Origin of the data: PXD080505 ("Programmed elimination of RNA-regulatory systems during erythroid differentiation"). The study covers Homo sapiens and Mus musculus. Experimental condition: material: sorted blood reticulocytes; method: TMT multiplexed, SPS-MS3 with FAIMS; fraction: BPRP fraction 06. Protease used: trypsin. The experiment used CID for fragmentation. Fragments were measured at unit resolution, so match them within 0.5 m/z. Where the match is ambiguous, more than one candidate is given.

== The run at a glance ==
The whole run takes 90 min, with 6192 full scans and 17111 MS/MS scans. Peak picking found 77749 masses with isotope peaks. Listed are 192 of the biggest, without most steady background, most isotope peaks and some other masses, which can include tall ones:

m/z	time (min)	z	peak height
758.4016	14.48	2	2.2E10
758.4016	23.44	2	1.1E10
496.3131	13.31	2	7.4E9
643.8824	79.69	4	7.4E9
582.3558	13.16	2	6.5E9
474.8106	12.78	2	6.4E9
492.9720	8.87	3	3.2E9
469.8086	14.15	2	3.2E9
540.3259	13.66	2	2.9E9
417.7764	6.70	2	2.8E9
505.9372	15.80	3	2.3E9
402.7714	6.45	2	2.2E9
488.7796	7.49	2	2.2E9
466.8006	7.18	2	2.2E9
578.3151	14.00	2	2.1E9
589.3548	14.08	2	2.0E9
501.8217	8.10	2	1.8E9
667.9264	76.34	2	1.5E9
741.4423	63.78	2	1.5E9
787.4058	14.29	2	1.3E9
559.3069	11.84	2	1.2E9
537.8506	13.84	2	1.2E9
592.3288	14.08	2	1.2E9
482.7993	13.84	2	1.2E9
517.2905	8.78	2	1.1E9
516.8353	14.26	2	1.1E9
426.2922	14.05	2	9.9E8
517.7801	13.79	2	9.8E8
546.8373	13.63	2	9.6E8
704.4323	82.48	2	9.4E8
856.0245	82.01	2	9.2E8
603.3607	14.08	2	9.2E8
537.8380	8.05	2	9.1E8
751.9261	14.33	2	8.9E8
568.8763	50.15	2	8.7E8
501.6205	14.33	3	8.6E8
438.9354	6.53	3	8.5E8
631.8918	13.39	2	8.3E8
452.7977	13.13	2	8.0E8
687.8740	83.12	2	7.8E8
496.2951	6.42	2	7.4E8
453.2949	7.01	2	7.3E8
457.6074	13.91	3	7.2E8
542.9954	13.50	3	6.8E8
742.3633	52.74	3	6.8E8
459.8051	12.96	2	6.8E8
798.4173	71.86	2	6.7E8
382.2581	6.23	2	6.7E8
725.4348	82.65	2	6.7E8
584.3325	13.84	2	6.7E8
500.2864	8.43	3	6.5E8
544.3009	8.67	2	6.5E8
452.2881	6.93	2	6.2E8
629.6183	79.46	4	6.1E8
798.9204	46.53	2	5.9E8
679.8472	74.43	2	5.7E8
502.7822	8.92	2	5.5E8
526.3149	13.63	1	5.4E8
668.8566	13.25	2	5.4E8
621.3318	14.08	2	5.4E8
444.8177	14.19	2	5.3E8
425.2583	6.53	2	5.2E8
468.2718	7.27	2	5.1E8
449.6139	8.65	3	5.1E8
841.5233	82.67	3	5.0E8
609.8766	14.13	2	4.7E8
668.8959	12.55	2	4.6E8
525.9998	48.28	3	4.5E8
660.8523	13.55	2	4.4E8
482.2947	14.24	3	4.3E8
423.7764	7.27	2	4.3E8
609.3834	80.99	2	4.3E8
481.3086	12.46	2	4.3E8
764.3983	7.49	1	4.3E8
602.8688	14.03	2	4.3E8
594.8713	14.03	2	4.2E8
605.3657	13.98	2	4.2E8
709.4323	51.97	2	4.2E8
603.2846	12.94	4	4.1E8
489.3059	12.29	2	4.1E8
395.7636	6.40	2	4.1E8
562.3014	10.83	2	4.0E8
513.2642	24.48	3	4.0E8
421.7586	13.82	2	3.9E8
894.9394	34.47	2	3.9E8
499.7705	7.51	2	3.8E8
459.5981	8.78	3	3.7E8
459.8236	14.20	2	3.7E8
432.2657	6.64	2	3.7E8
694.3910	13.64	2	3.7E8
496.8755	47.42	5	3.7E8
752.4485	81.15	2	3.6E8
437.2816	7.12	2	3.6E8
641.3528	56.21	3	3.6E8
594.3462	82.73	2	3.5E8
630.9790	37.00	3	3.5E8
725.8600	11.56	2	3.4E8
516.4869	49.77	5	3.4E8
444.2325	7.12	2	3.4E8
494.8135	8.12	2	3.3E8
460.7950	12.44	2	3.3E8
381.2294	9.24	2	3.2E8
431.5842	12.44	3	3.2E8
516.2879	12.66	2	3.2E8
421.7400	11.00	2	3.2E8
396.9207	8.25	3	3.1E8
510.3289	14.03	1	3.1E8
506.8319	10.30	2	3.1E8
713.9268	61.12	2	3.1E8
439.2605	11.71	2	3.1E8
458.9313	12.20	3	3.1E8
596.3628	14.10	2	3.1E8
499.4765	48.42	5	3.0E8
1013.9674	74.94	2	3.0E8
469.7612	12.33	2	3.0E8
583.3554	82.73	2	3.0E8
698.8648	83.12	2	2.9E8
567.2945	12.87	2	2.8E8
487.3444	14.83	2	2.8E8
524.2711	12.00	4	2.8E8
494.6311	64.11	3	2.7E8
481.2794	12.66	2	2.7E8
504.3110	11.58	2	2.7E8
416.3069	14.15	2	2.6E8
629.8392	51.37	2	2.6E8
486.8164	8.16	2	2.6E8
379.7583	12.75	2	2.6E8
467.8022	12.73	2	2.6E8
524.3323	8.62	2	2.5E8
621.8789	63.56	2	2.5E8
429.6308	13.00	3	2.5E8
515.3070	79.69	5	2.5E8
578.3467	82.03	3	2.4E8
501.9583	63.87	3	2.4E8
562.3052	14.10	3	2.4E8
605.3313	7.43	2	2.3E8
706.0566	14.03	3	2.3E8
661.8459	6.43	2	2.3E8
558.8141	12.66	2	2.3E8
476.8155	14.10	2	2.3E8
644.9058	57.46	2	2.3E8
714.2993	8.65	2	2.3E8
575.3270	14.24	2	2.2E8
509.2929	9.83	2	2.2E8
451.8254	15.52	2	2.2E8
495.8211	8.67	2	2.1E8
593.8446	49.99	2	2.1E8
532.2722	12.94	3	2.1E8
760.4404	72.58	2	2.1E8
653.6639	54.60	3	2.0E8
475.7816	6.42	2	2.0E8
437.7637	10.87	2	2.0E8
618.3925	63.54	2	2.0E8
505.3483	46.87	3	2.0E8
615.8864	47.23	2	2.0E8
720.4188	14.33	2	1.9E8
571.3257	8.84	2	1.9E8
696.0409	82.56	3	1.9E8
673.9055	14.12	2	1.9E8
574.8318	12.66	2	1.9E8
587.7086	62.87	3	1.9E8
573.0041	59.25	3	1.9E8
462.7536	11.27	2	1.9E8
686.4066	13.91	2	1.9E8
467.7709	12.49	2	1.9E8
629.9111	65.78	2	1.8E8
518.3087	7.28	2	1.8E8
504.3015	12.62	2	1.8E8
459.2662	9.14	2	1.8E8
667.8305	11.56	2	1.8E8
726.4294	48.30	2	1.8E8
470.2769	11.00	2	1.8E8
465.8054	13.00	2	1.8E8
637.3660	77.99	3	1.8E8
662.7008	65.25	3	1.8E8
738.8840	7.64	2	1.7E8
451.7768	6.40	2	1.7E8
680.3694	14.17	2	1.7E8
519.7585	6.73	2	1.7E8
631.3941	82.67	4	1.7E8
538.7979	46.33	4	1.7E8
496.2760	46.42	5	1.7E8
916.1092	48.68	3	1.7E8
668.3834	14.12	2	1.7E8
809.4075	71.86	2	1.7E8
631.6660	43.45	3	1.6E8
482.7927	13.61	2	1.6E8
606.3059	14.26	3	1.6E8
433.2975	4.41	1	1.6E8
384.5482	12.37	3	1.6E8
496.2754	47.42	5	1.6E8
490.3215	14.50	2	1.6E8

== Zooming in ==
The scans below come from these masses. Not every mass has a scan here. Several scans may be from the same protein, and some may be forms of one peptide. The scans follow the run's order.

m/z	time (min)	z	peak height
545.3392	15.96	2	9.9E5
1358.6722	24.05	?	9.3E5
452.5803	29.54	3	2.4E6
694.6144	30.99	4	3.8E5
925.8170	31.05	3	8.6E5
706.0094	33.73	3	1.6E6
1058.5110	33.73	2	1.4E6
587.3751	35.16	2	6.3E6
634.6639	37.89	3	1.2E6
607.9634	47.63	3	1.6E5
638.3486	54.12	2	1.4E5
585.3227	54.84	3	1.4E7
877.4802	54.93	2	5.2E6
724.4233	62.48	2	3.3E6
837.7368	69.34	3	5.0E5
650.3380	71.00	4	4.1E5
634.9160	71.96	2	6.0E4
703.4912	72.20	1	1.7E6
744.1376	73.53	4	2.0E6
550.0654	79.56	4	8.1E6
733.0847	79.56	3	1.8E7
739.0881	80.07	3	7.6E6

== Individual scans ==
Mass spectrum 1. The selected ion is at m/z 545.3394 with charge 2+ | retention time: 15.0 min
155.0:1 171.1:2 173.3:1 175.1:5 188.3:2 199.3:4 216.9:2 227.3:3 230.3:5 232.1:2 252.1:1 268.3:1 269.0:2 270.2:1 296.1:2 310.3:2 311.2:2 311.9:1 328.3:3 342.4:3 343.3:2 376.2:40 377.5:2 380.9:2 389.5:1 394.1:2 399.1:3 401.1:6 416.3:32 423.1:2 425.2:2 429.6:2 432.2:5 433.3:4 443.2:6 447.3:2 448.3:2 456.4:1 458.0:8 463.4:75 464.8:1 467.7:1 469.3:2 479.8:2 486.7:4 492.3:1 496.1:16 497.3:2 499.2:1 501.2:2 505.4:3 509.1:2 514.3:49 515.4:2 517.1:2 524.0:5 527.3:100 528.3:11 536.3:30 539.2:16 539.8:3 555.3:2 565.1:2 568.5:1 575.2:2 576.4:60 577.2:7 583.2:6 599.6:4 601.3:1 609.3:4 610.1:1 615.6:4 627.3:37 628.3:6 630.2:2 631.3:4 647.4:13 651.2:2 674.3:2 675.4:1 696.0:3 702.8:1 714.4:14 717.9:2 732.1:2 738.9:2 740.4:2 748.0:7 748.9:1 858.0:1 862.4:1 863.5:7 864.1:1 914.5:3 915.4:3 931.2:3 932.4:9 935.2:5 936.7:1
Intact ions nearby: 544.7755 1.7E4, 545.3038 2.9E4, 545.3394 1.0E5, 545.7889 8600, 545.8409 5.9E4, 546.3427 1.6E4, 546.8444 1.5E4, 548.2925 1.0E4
Peaks accounted for: 376.2 is y1+ +K[TMT6plex] | 463.4 is y2+ +S | 576.4 is y3+ +L | 647.4 is y4+ +A | 863.5 is y6+ +DT | 432.2 is y6++ | 443.2 is b4+ | 514.3 is b5+ +A | 627.3 is b6+ +L | 714.4 is b7+ +S | 496.1 is b5-H2O+ | 609.3 is b6-H2O+ | 536.3 is p-H2O++ | 515.4 is b5+ isotope | 577.2 is y3+ isotope | 610.1 is b6-H2O+ isotope | 628.3 is b6+ isotope
Proposed sequence: ILDTALSK[TMT6plex], 0.99

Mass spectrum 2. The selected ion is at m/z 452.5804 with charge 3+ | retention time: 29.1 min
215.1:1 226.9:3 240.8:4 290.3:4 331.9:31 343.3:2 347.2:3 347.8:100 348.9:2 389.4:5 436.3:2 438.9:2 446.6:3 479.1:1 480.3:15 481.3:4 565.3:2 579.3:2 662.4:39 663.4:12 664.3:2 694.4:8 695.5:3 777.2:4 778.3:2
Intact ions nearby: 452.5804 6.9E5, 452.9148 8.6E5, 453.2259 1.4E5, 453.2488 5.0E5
Peaks accounted for: 436.3 is y3+ +NFR | 565.3 is y4+ +E | 662.4 is y5+ +P | 331.9 is y5++ | 389.4 is y6++ +D | 343.3 is b1+ +[TMT6plex]-L | 480.3 is b2+ +H | 240.8 is b2++ | 579.3 is b3+ +V | 290.3 is b3++ | 694.4 is b4+ +D | 347.8 is b4++ | 446.6 is p-H2O+++ | 481.3 is b2+ isotope | 663.4 is y5+ isotope | 695.5 is b4+ isotope
Proposed sequence: [TMT6plex]-LHVDPENFR, 0.99

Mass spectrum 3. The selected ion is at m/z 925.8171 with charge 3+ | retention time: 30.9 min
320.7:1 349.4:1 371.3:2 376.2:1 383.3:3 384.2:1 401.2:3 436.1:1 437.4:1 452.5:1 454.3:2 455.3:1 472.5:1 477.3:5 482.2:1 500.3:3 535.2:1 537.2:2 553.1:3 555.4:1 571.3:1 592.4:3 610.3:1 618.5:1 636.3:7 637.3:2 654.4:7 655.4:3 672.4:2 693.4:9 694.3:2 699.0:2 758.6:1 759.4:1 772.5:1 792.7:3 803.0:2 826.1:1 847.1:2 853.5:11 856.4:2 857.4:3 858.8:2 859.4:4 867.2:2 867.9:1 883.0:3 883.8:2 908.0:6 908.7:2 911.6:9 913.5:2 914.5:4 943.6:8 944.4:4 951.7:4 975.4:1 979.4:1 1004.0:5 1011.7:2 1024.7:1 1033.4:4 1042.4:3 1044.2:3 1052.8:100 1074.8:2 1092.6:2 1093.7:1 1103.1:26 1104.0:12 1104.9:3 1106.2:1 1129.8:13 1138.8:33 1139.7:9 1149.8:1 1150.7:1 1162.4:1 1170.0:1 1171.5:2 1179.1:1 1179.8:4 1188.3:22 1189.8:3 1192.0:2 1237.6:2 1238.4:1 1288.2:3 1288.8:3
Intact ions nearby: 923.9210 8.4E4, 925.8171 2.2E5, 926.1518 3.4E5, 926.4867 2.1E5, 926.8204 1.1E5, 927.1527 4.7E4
Peaks accounted for: 477.3 is y2+ +TK[TMT6plex] | 592.4 is y3+ +D | 693.4 is y4+ +T | 943.6 is y6+ +SY | 883.0 is y13++ | 911.6 is y14++ +G | 1004.0 is y16++ +GQ | 1052.8 is y17++ +P | 1103.1 is y18++ +T | 1138.8 is y19++ +A | 1188.3 is y20++ +V | 1237.6 is y21++ +V | 1288.2 is y22++ +T | 401.2 is b4+ | 500.3 is b5+ +V | 672.4 is b7+ +AT | 1092.6 is b21++ | 1129.8 is y19-H2O++ | 383.3 is b4-H2O+ | 654.4 is b7-H2O+ | 853.5 is y22-H2O+++ or y22-NH3+++ | 655.4 is b7-H2O+ isotope | 694.3 is y4+ isotope | 944.4 is y6+ isotope
Proposed sequence: VTTVVATPGQGPDRPQEVSYTDTK[TMT6plex], 0.99

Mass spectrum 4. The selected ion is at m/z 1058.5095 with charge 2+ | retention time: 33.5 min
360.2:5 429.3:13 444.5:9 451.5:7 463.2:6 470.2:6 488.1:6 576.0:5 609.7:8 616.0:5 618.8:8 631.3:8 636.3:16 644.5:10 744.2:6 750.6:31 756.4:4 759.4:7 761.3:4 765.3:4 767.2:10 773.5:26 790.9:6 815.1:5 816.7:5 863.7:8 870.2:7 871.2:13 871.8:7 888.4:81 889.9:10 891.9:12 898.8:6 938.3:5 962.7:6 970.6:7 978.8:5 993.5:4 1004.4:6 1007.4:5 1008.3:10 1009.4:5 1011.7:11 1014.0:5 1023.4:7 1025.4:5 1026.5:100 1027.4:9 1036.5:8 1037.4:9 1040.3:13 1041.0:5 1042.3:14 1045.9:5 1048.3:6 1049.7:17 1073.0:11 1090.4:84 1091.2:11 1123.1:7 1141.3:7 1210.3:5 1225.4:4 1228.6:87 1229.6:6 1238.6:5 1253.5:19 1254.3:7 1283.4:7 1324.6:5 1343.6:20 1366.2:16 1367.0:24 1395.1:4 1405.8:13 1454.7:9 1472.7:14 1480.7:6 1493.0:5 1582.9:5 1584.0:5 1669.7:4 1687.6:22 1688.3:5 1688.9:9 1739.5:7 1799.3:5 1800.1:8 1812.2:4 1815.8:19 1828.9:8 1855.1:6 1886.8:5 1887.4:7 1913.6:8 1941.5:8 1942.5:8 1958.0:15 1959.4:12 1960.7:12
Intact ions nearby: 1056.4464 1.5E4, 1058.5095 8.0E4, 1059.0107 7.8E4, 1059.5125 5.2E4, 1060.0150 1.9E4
Peaks accounted for: 636.3 is y5+ | 1026.5 is y8+ +YIN | 1228.6 is y10+ +SD | 1343.6 is y11+ +D | 1472.7 is y12+ +E | 1815.8 is y15+ +QSQ | 429.3 is b2+ +[TMT6plex]-AQ | 644.5 is b4+ +SQ | 773.5 is b5+ +E | 888.4 is b6+ +D | 1090.4 is b8+ +SD | 1253.5 is b9+ +Y | 1480.7 is b11+ +IN | 1828.9 is b14+ +ANY | 1454.7 is y12-H2O+ | 1669.7 is y14-H2O+ | 756.4 is b5-NH3+ | 1049.7 is p-H2O++ | 1027.4 is y8+ isotope | 1229.6 is y10+ isotope
Proposed sequence: [TMT6plex]-AQSQEDSDYINANYIR, 0.99

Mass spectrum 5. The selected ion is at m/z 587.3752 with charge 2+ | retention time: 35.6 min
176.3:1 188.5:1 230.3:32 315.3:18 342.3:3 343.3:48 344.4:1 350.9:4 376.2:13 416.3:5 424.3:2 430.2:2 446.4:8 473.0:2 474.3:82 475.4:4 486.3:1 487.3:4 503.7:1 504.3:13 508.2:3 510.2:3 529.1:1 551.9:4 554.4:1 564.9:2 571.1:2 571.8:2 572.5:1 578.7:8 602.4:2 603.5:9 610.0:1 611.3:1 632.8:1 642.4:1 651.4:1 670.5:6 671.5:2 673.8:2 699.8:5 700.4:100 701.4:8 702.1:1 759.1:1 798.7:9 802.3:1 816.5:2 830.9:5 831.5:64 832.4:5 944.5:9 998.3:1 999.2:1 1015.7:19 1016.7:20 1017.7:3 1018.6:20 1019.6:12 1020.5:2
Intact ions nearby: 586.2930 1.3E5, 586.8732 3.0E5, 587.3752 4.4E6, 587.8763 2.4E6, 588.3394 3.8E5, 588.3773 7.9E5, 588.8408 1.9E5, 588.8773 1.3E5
Peaks accounted for: 376.2 is y1+ +K[TMT6plex] | 475.4 is y2+ +V | 700.4 is y5+ +GAP | 350.9 is y5++ | 831.5 is y6+ +M | 416.3 is y6++ | 343.3 is b1+ +[TMT6plex]-L | 474.3 is b2+ +M | 602.4 is b4+ +GA | 798.7 is b6+ +PV | 315.3 is a1+ | 446.4 is a2+ | 578.7 is p-H2O++ | 701.4 is y5+ isotope | 832.4 is y6+ isotope
Proposed sequence: [TMT6plex]-LMGAPVK[TMT6plex], 0.80

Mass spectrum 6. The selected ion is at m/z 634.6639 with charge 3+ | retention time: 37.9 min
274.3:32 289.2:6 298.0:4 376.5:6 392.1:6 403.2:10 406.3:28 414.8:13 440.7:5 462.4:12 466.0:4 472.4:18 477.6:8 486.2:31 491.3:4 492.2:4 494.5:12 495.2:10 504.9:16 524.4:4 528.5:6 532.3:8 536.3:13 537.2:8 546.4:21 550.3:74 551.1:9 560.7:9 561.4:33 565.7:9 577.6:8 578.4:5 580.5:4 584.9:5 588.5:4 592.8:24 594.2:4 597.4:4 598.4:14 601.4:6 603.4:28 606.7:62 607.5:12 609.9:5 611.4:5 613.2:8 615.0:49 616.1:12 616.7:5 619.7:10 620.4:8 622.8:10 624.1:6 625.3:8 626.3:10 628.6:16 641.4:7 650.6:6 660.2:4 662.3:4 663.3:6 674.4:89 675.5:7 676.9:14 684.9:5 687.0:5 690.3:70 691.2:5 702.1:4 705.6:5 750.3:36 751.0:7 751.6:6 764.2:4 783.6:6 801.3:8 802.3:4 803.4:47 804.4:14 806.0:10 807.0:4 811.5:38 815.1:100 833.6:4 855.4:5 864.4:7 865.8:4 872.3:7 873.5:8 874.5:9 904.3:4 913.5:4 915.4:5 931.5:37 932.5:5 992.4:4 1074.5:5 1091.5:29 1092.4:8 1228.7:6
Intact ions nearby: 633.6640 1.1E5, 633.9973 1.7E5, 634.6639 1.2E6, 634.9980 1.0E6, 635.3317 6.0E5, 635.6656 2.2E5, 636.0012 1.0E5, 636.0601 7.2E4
Peaks accounted for: 274.3 is y2+ +VR | 403.2 is y3+ +E | 532.3 is y4+ +E | 603.4 is y5+ +A | 690.3 is y6+ +S | 803.4 is y7+ +L | 931.5 is y8+ +Q | 1091.5 is y9+ +C[Carbamidomethyl] | 546.4 is y9++ | 1228.7 is y10+ +H | 615.0 is y10++ | 462.4 is b2+ +[TMT6plex]-TM | 561.4 is b3+ +V | 674.4 is b4+ +L | 811.5 is b5+ +H | 406.3 is b5++ | 486.2 is b6++ +C[Carbamidomethyl] | 550.3 is b7++ +Q | 606.7 is b8++ +L | 650.6 is b9++ +S | 750.3 is b11++ +AE | 815.1 is b12++ +E | 676.9 is b10-H2O++ | 806.0 is b12-H2O++ | 628.6 is p-H2O+++ | 675.5 is b4+ isotope | 691.2 is y6+ isotope | 804.4 is y7+ isotope | 932.5 is y8+ isotope | 1092.4 is y9+ isotope
Proposed sequence: [TMT6plex]-TMVLHC[Carbamidomethyl]QLSAEEVR, 0.99

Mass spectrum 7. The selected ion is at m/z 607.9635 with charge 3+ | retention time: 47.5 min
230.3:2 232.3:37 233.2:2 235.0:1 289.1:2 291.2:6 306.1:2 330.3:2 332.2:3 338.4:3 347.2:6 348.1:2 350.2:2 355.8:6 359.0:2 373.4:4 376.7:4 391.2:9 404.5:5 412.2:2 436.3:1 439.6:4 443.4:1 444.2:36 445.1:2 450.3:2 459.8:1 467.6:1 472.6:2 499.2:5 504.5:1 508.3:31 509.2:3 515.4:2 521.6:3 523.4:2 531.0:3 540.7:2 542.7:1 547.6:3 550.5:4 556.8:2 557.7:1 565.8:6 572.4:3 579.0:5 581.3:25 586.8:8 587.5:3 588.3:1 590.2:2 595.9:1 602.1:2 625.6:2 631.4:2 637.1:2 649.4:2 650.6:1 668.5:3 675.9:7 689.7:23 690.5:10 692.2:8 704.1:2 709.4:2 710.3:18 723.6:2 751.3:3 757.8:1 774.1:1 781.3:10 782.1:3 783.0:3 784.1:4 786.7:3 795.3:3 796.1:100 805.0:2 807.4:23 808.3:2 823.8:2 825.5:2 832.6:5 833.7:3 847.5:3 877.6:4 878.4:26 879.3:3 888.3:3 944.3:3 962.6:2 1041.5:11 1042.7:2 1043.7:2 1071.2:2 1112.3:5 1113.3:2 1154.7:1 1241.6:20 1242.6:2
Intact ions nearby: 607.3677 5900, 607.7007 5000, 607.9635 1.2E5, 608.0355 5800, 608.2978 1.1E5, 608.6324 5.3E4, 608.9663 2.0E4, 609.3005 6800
Peaks accounted for: 232.3 is y2+ +GR | 444.2 is y4+ +PD | 581.3 is y5+ +H | 710.3 is y6+ +E | 355.8 is y6++ | 781.3 is y7+ +A | 391.2 is y7++ | 944.3 is y8+ +Y | 508.3 is y9++ +A | 565.8 is y10++ +D | 807.4 is b4+ | 878.4 is b5+ +A | 1041.5 is b6+ +Y | 1241.6 is b8+ +AE | 689.7 is b9++ +H | 796.1 is b11++ +PD | 445.1 is y4+ isotope | 782.1 is y7+ isotope | 808.3 is b4+ isotope | 879.3 is b5+ isotope | 1242.6 is b8+ isotope
Proposed sequence: [TMT6plex]-WYLDAYAEHPDGR, 0.99

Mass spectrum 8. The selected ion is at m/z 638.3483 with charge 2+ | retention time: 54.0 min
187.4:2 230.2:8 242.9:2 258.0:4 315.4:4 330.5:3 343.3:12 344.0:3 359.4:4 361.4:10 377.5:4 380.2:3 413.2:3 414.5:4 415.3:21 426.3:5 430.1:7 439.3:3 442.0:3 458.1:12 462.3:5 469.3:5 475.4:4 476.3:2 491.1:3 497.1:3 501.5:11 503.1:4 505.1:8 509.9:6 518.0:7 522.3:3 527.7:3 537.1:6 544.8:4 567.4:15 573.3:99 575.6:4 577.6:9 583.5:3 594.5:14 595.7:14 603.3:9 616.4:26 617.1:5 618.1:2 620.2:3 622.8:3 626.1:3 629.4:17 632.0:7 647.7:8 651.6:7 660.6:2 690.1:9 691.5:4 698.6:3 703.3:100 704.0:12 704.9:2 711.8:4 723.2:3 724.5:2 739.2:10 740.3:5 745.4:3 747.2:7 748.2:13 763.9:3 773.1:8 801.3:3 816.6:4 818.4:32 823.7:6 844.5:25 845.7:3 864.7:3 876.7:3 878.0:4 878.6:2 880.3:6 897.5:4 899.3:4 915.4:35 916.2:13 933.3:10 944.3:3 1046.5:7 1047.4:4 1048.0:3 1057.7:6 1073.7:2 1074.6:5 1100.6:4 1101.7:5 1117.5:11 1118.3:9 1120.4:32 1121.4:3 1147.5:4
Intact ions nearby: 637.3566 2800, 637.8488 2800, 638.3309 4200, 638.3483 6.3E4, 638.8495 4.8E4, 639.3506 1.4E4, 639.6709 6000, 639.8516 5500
Peaks accounted for: 361.4 is y2+ +WR | 616.4 is y5+ +LAA | 703.3 is y6+ +S | 818.4 is y7+ +D | 933.3 is y8+ +D | 343.3 is b1+ +[TMT6plex]-L | 573.3 is b3+ +DD | 844.5 is b6+ +SLA | 915.4 is b7+ +A | 1101.7 is b8+ +W | 415.3 is y3-NH3+ | 897.5 is b7-H2O+ | 458.1 is b2+ or y8-H2O++ | 629.4 is p-H2O++ | 845.7 is b6+ isotope | 916.2 is b7+ isotope
Proposed sequence: [TMT6plex]-LDDSLAAWR, 0.99

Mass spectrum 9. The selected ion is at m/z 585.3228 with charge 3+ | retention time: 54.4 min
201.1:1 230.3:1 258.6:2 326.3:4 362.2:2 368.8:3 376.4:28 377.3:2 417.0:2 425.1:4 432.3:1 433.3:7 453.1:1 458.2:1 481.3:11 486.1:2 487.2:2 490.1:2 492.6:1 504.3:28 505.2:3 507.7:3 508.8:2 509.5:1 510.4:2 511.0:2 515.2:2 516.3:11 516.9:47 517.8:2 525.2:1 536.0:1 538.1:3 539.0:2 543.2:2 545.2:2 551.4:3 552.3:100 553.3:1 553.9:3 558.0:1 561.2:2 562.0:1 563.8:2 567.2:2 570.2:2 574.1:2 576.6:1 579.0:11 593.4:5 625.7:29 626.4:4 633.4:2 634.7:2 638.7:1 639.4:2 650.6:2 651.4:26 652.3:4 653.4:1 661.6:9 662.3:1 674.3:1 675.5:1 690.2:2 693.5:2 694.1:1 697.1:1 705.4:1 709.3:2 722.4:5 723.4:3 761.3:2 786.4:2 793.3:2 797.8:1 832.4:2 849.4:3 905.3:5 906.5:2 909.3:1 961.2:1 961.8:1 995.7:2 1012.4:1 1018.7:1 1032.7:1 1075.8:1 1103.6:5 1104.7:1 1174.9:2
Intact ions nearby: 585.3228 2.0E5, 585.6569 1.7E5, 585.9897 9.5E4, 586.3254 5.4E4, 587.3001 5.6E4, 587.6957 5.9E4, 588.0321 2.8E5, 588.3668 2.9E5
Peaks accounted for: 376.4 is y1+ +K[TMT6plex] | 504.3 is y2+ +Q | 651.4 is y3+ +F | 326.3 is y3++ | 722.4 is y4+ +A | 593.4 is b3+ +[TMT6plex]-DFT | 832.4 is b6+ +PAA | 481.3 is b7++ +Q[Deamidated] | 516.9 is b8++ +A | 1103.6 is b9+ +A | 552.3 is b9++ | 625.7 is b10++ +F | 487.2 is y2-NH3+ | 377.3 is y1+ isotope | 505.2 is y2+ isotope | 652.3 is y3+ isotope | 723.4 is y4+ isotope | 1104.7 is b9+ isotope
Proposed sequence: [TMT6plex]-DFTPAAQ[Deamidated]AAFQK[TMT6plex], 0.98

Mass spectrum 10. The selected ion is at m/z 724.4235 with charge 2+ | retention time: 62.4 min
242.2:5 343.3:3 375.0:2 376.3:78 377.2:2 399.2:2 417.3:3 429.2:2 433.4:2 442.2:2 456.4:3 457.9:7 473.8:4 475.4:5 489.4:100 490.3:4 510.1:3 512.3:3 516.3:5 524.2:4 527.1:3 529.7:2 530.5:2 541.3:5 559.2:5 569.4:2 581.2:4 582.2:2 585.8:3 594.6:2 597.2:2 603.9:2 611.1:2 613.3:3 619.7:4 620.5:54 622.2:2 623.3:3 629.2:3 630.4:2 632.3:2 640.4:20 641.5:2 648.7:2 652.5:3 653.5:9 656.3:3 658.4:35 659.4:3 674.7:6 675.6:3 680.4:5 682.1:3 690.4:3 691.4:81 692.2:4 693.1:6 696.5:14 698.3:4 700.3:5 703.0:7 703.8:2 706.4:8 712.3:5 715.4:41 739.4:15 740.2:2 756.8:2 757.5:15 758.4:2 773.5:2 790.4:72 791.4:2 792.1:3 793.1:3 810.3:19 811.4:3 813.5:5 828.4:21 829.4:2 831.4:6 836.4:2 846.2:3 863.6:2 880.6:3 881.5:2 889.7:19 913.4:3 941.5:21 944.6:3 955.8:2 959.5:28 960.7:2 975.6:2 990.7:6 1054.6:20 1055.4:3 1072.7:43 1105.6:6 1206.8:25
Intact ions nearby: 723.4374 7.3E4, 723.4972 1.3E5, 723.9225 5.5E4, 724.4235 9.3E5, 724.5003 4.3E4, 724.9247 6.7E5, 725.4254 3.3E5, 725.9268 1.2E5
Peaks accounted for: 376.3 is y1+ +K[TMT6plex] | 489.4 is y2+ +L | 620.5 is y3+ +M | 691.4 is y4+ +A | 790.4 is y5+ +V | 889.7 is y6+ +V | 990.7 is y7+ +T | 1105.6 is y8+ +D | 1206.8 is y9+ +T | 242.2 is b2+ +IQ | 343.3 is b3+ +T | 559.2 is b5+ +DT | 658.4 is b6+ +V | 757.5 is b7+ +V | 828.4 is b8+ +A | 959.5 is b9+ +M | 1072.7 is b10+ +L | 773.5 is y5-NH3+ | 541.3 is b5-H2O+ | 640.4 is b6-H2O+ | 739.4 is b7-H2O+ | 810.3 is b8-H2O+ | 941.5 is b9-H2O+ | 1054.6 is b10-H2O+ | 715.4 is p-H2O++ | 377.2 is y1+ isotope | 490.3 is y2+ isotope | 659.4 is b6+ isotope | 692.2 is y4+ isotope | 740.2 is b7-H2O+ isotope | 758.4 is b7+ isotope | 791.4 is y5+ isotope | 829.4 is b8+ isotope | 960.7 is b9+ isotope | 1055.4 is b10-H2O+ isotope
Proposed sequence: IQTDTVVAMLK[TMT6plex], 0.99

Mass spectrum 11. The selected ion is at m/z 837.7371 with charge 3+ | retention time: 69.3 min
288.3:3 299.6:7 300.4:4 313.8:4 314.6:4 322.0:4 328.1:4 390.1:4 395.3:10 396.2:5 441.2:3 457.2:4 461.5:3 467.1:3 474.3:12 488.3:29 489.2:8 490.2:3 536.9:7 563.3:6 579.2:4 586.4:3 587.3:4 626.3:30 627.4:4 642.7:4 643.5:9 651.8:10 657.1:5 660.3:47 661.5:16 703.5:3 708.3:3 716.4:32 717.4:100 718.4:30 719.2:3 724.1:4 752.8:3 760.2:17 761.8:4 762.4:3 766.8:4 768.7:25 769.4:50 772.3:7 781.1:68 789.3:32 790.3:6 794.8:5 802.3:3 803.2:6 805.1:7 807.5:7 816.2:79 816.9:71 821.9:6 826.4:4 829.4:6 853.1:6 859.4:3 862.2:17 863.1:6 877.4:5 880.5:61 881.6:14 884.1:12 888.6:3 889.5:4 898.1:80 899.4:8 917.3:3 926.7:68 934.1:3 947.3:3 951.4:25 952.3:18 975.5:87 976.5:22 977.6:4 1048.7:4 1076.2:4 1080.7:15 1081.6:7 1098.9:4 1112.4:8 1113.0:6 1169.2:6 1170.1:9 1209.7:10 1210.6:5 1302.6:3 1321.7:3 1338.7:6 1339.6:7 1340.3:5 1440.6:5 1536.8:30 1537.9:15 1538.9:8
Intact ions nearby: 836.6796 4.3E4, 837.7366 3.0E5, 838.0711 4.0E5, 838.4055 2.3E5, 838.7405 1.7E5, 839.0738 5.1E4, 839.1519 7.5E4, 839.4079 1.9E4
Peaks accounted for: 288.3 is y2+ +IR | 563.3 is y4+ +FQ | 660.3 is y5+ +P | 717.4 is y6+ +G | 880.5 is y7+ +Y | 951.4 is y8+ +A | 1080.7 is y9+ +E | 1209.7 is y10+ +E | 1338.7 is y11+ +E | 1536.8 is y13+ +PT | 768.7 is y13++ | 862.2 is y14++ +W | 390.1 is b1+ +[TMT6plex]-C[Carbamidomethyl] | 626.3 is b3+ +VH | 789.3 is b4+ +Y | 395.3 is b4++ | 975.5 is b5+ +W | 488.3 is b5++ | 1302.6 is b8+ +PTE | 651.8 is b8++ | 716.4 is b9++ +E | 781.1 is b10++ +E | 816.2 is b11++ +A | 898.1 is b12++ +Y | 926.7 is b13++ +G | 1048.7 is b15++ +PF | 1112.4 is b16++ +Q | 1169.2 is b17++ +I | 760.2 is y13-H2O++ or y13-NH3++ | 627.4 is b3+ isotope | 661.5 is y5+ isotope | 718.4 is y6+ isotope | 790.3 is b4+ isotope | 881.6 is y7+ isotope | 952.3 is y8+ isotope | 976.5 is b5+ isotope | 1081.6 is y9+ isotope | 1210.6 is y10+ isotope | 1537.9 is y13+ isotope
Proposed sequence: [TMT6plex]-C[Carbamidomethyl]VHYWPTEEEAYGPFQIR, 0.99

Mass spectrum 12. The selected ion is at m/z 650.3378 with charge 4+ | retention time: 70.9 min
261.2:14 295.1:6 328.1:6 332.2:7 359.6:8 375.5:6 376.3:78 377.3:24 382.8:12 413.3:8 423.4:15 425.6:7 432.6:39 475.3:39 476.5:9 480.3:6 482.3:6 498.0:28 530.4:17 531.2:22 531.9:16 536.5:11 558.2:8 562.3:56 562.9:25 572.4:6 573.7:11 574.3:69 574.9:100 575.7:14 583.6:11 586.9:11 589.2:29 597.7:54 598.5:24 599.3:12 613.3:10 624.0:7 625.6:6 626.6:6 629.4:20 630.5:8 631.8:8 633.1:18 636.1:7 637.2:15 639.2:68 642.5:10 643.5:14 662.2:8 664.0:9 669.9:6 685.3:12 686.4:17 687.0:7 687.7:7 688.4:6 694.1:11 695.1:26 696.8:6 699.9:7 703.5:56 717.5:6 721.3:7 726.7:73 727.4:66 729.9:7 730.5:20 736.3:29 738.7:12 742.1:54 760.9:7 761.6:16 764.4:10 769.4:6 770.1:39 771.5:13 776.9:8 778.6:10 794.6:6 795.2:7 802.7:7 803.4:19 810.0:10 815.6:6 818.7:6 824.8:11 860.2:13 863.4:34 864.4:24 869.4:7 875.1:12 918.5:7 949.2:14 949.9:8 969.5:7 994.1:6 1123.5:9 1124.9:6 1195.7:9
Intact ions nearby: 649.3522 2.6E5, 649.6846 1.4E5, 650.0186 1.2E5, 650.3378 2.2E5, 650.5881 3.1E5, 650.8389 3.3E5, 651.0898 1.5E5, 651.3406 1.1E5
Peaks accounted for: 376.3 is y1+ +K[TMT6plex] | 475.3 is y2+ +V | 295.1 is y3++ +N | 703.5 is y4+ +N | 482.3 is y6++ +LF | 574.3 is y8++ +SP | 639.2 is y9++ +E | 738.7 is y11++ +AQ | 803.4 is y12++ +E | 764.4 is b5+ | 863.4 is b6+ +V | 1123.5 is b8+ +ME | 597.7 is b9++ +A | 726.7 is b11++ +QE | 770.1 is b12++ +S | 875.1 is b14++ +PL | 572.4 is y3-NH3+ | 685.3 is y4-H2O+ | 686.4 is y4-NH3+ | 377.3 is y1+ isotope | 476.5 is y2+ isotope
Proposed sequence: [TMT6plex]-QSSMTVMEAQESPLFNNVK[TMT6plex], 0.99

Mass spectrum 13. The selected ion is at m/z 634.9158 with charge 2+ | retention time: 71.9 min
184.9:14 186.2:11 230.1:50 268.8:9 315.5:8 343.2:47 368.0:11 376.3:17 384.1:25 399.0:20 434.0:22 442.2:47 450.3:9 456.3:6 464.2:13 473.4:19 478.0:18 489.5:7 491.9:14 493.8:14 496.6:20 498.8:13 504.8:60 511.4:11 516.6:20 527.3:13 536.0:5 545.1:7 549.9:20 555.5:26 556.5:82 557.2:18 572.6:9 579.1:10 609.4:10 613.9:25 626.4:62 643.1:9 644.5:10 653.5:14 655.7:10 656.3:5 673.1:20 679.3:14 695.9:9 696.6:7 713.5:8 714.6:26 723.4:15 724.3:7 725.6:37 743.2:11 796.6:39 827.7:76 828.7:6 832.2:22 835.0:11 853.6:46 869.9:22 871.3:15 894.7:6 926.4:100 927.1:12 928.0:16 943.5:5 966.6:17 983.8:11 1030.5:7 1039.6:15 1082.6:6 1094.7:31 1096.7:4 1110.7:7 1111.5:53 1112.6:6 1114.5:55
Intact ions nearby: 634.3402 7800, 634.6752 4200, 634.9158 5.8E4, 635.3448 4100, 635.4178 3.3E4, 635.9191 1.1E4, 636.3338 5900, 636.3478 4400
Peaks accounted for: 473.4 is y4+ | 714.6 is y7+ +AVA | 827.7 is y8+ +L | 926.4 is y9+ +V | 343.2 is b1+ +[TMT6plex]-I | 442.2 is b2+ +V | 555.5 is b3+ +L | 725.6 is b5+ +AV | 796.6 is b6+ +A | 853.6 is b7+ +G | 966.6 is b8+ +L | 1094.7 is b9+ +Q | 456.3 is y4-NH3+ | 696.6 is y7-H2O+ | 527.3 is a3+ or y5-NH3+ | 828.7 is y8+ isotope
Proposed sequence: [TMT6plex]-IVLAVAGLQR, 0.99

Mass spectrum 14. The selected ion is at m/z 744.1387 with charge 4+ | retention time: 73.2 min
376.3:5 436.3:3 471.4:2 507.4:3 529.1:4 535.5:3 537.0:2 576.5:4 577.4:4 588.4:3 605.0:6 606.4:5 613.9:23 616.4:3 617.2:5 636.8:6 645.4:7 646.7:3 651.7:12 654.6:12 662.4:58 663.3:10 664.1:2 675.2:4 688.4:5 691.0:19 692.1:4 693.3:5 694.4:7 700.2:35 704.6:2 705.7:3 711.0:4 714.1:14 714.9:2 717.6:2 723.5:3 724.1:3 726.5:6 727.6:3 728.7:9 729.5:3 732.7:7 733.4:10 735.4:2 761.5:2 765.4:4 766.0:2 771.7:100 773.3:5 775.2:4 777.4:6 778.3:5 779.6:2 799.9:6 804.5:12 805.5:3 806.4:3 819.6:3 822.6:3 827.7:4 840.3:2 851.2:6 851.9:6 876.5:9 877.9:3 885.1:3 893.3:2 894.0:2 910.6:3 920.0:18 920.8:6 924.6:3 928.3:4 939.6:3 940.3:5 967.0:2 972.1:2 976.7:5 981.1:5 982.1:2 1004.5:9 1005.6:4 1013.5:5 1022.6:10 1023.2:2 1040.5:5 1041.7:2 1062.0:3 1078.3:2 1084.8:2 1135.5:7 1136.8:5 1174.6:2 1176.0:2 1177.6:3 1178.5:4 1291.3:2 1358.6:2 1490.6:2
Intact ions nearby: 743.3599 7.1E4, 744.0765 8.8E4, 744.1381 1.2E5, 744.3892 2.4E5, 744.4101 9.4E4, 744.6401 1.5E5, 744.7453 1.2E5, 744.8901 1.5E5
Peaks accounted for: 436.3 is y3+ +NFR | 662.4 is y5+ +PE | 777.4 is y6+ +D | 876.5 is y7+ +V | 1013.5 is y8+ +H | 799.9 is y11++ +DK[TMT6plex]L | 920.0 is y13++ +HC | 613.9 is y13+++ | 651.7 is y14+++ +L | 606.4 is b4+ | 806.4 is b6+ +SL | 1022.6 is b8+ +SE | 1135.5 is b9+ +L | 981.1 is b14++ | 654.6 is b14+++ | 700.2 is b15+++ +H | 771.7 is b17+++ +VD | 1004.5 is b8-H2O+ | 733.4 is b16+++ or y10-H2O++ | 663.3 is y5+ isotope | 1005.6 is b8-H2O+ isotope
Proposed sequence: [TMT6plex]-GTFASLSELHCDK[TMT6plex]LHVDPENFR, 0.99

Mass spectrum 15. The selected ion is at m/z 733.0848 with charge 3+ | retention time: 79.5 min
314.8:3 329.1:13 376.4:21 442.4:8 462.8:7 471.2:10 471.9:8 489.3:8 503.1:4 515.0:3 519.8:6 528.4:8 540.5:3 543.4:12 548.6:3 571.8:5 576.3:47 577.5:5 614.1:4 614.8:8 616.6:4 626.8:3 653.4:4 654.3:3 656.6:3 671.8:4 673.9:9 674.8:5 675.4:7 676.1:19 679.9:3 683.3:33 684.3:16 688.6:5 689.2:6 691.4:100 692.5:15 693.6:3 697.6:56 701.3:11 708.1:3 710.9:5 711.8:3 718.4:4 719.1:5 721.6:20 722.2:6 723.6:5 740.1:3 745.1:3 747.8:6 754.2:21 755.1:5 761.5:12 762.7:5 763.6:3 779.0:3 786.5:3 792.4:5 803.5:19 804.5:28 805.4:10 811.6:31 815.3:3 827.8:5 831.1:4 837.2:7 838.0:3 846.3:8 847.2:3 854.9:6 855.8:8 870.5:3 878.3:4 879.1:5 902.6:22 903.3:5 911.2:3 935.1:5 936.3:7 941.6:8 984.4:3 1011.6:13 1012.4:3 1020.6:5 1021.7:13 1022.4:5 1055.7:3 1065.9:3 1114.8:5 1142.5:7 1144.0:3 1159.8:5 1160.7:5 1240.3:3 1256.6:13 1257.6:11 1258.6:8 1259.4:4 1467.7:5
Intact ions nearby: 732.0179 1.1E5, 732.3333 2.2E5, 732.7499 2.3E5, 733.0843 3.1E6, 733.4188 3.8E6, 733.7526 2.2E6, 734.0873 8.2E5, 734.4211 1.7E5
Peaks accounted for: 376.4 is y1+ +K[TMT6plex] | 489.3 is y2+ +L | 576.3 is y3+ +S | 691.4 is y4+ +D | 804.5 is y5+ +L | 941.6 is y6+ +H | 1055.7 is y7+ +N | 719.1 is y11++ | 792.4 is y12++ +F | 935.1 is y15++ +ITA | 329.1 is b1+ +[TMT6plex]-V | 442.4 is b2+ +I | 543.4 is b3+ +T | 761.5 is b5+ +AF | 1142.5 is b9+ | 1256.6 is b10+ +N | 697.6 is b11++ +H | 754.2 is b12++ +L | 811.6 is b13++ +D | 854.9 is b14++ +S | 1011.6 is b8-H2O+ | 902.6 is b15-H2O++ | 471.2 is y6++ or y2-H2O+ | 846.3 is b14-H2O++ or b14-NH3++ | 577.5 is y3+ isotope | 692.5 is y4+ isotope | 762.7 is b5+ isotope | 805.4 is y5+ isotope | 1257.6 is b10+ isotope
Proposed sequence: [TMT6plex]-VITAFND[Dehydrated]GLNHLDSLK[TMT6plex], 0.85

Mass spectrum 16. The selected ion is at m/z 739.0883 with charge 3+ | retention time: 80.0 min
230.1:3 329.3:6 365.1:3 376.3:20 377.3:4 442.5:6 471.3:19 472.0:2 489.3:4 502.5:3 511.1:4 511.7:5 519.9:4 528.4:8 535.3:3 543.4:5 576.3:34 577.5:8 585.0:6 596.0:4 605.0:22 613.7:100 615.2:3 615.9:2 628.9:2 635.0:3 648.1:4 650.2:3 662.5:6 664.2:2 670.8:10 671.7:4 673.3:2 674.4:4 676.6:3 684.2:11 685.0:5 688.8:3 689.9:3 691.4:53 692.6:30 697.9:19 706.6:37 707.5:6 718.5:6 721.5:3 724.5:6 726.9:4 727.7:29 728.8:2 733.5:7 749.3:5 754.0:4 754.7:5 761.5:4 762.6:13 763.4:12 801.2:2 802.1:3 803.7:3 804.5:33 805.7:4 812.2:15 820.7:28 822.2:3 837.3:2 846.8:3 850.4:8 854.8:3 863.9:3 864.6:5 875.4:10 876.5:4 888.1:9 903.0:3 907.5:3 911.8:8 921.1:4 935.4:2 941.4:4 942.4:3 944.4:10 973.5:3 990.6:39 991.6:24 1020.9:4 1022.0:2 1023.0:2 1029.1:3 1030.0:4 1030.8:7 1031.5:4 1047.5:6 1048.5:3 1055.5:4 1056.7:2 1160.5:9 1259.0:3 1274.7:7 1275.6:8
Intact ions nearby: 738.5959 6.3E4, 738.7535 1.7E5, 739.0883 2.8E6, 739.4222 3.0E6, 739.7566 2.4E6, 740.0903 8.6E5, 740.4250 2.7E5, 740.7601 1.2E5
Against scan 15, the neutral mass is about 18.01 Da heavier. Recurring here: that scan's b3+, b5+, y1+, y2+, y3+, y4+, y5+ and y7+. Moved by the same mass, divided by the ion's charge: scan 15's b9+ to 1160.5, b10+ to 1274.7, b11++ to 706.6, b13++ to 820.7, y11++ to 727.7.
Peaks accounted for: 376.3 is y1+ +K[TMT6plex] | 489.3 is y2+ +L | 576.3 is y3+ +S | 691.4 is y4+ +D | 804.5 is y5+ +L | 1055.5 is y7+ +NH | 528.4 is y7++ | 585.0 is y8++ +L | 613.7 is y9++ +G | 670.8 is y10++ +D | 727.7 is y11++ +N | 944.4 is y15++ | 329.3 is b1+ +[TMT6plex]-V | 543.4 is b3+ +IT | 761.5 is b5+ +AF | 875.4 is b6+ +N | 990.6 is b7+ +D | 1047.5 is b8+ +G | 1160.5 is b9+ +L | 1274.7 is b10+ +N | 706.6 is b11++ +H | 820.7 is b13++ +LD | 471.3 is y2-H2O+ or y6++ | 377.3 is y1+ isotope | 577.5 is y3+ isotope | 692.6 is y4+ isotope | 876.5 is b6+ isotope | 991.6 is b7+ isotope | 1048.5 is b8+ isotope | 1056.7 is y7+ isotope
Proposed sequence: [TMT6plex]-VITAFNDGLNHLDSLK[TMT6plex], 0.99

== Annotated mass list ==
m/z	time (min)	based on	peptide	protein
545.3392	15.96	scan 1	ILDTALSK[TMT6plex]	Hmbs
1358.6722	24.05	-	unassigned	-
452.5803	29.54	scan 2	[TMT6plex]-LHVDPENFR	Hbb-b1 (or a close relative)
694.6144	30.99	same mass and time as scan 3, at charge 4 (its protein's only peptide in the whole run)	VTTVVATPGQGPDRPQEVSYTDTK[TMT6plex]	Gsk3b (rests on one peptide)
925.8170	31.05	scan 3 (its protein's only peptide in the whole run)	VTTVVATPGQGPDRPQEVSYTDTK[TMT6plex]	Gsk3b (rests on one peptide)
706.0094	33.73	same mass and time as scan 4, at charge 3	[TMT6plex]-AQSQEDSDYINANYIR	Ptpn7
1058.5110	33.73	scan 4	[TMT6plex]-AQSQEDSDYINANYIR	Ptpn7
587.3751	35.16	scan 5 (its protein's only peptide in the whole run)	[TMT6plex]-LMGAPVK[TMT6plex] (uncertain)	Tyro3, if the peptide is right (rests on one peptide)
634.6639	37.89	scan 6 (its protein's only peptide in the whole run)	[TMT6plex]-TMVLHC[Carbamidomethyl]QLSAEEVR	C2cd2l (rests on one peptide)
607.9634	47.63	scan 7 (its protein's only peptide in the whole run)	[TMT6plex]-WYLDAYAEHPDGR	Ncaph2 (rests on one peptide)
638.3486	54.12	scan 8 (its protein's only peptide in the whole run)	[TMT6plex]-LDDSLAAWR	Cep152 (rests on one peptide)
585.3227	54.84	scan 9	[TMT6plex]-DFTPAAQ[Deamidated]AAFQK[TMT6plex]	Hbb-b1 (or a close relative)
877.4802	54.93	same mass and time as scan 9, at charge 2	[TMT6plex]-DFTPAAQ[Deamidated]AAFQK[TMT6plex]	Hbb-b1 (or a close relative)
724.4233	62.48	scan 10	IQTDTVVAMLK[TMT6plex]	Hmbs
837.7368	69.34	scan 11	[TMT6plex]-C[Carbamidomethyl]VHYWPTEEEAYGPFQIR	Ptpn7
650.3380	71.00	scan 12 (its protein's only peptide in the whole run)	[TMT6plex]-QSSMTVMEAQESPLFNNVK[TMT6plex]	Vps25 (rests on one peptide)
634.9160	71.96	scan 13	[TMT6plex]-IVLAVAGLQR	Hmbs
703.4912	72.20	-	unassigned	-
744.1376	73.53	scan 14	[TMT6plex]-GTFASLSELHCDK[TMT6plex]LHVDPENFR	Hbb-b1 (or a close relative)
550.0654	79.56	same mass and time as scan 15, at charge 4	[TMT6plex]-VITAFND[Dehydrated]GLNHLDSLK[TMT6plex]	Hbb-b1 (or a close relative)
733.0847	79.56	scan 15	[TMT6plex]-VITAFND[Dehydrated]GLNHLDSLK[TMT6plex]	Hbb-b1 (or a close relative)
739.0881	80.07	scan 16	[TMT6plex]-VITAFNDGLNHLDSLK[TMT6plex]	Hbb-b1 (or a close relative)

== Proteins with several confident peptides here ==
- Scans 1, 10 and 13: 3 peptides of Porphobilinogen deaminase (Hmbs, P22907). These scans cover residues 33-43, 63-70 and 186-195 of its 361 residues.
- Scans 2, 9, 14, 15 and 16: 4 peptides of Hemoglobin subunit beta-1 (Hbb-b1, P02088). These scans cover residues 68-105 and 122-133 of its 147 residues. 3 of the peptides could also come from a close relative.
- Scans 4 and 11: 2 peptides of Tyrosine-protein phosphatase non-receptor type 7 (Ptpn7, Q8BUM3). These scans cover residues 141-156 and 204-221 of its 359 residues.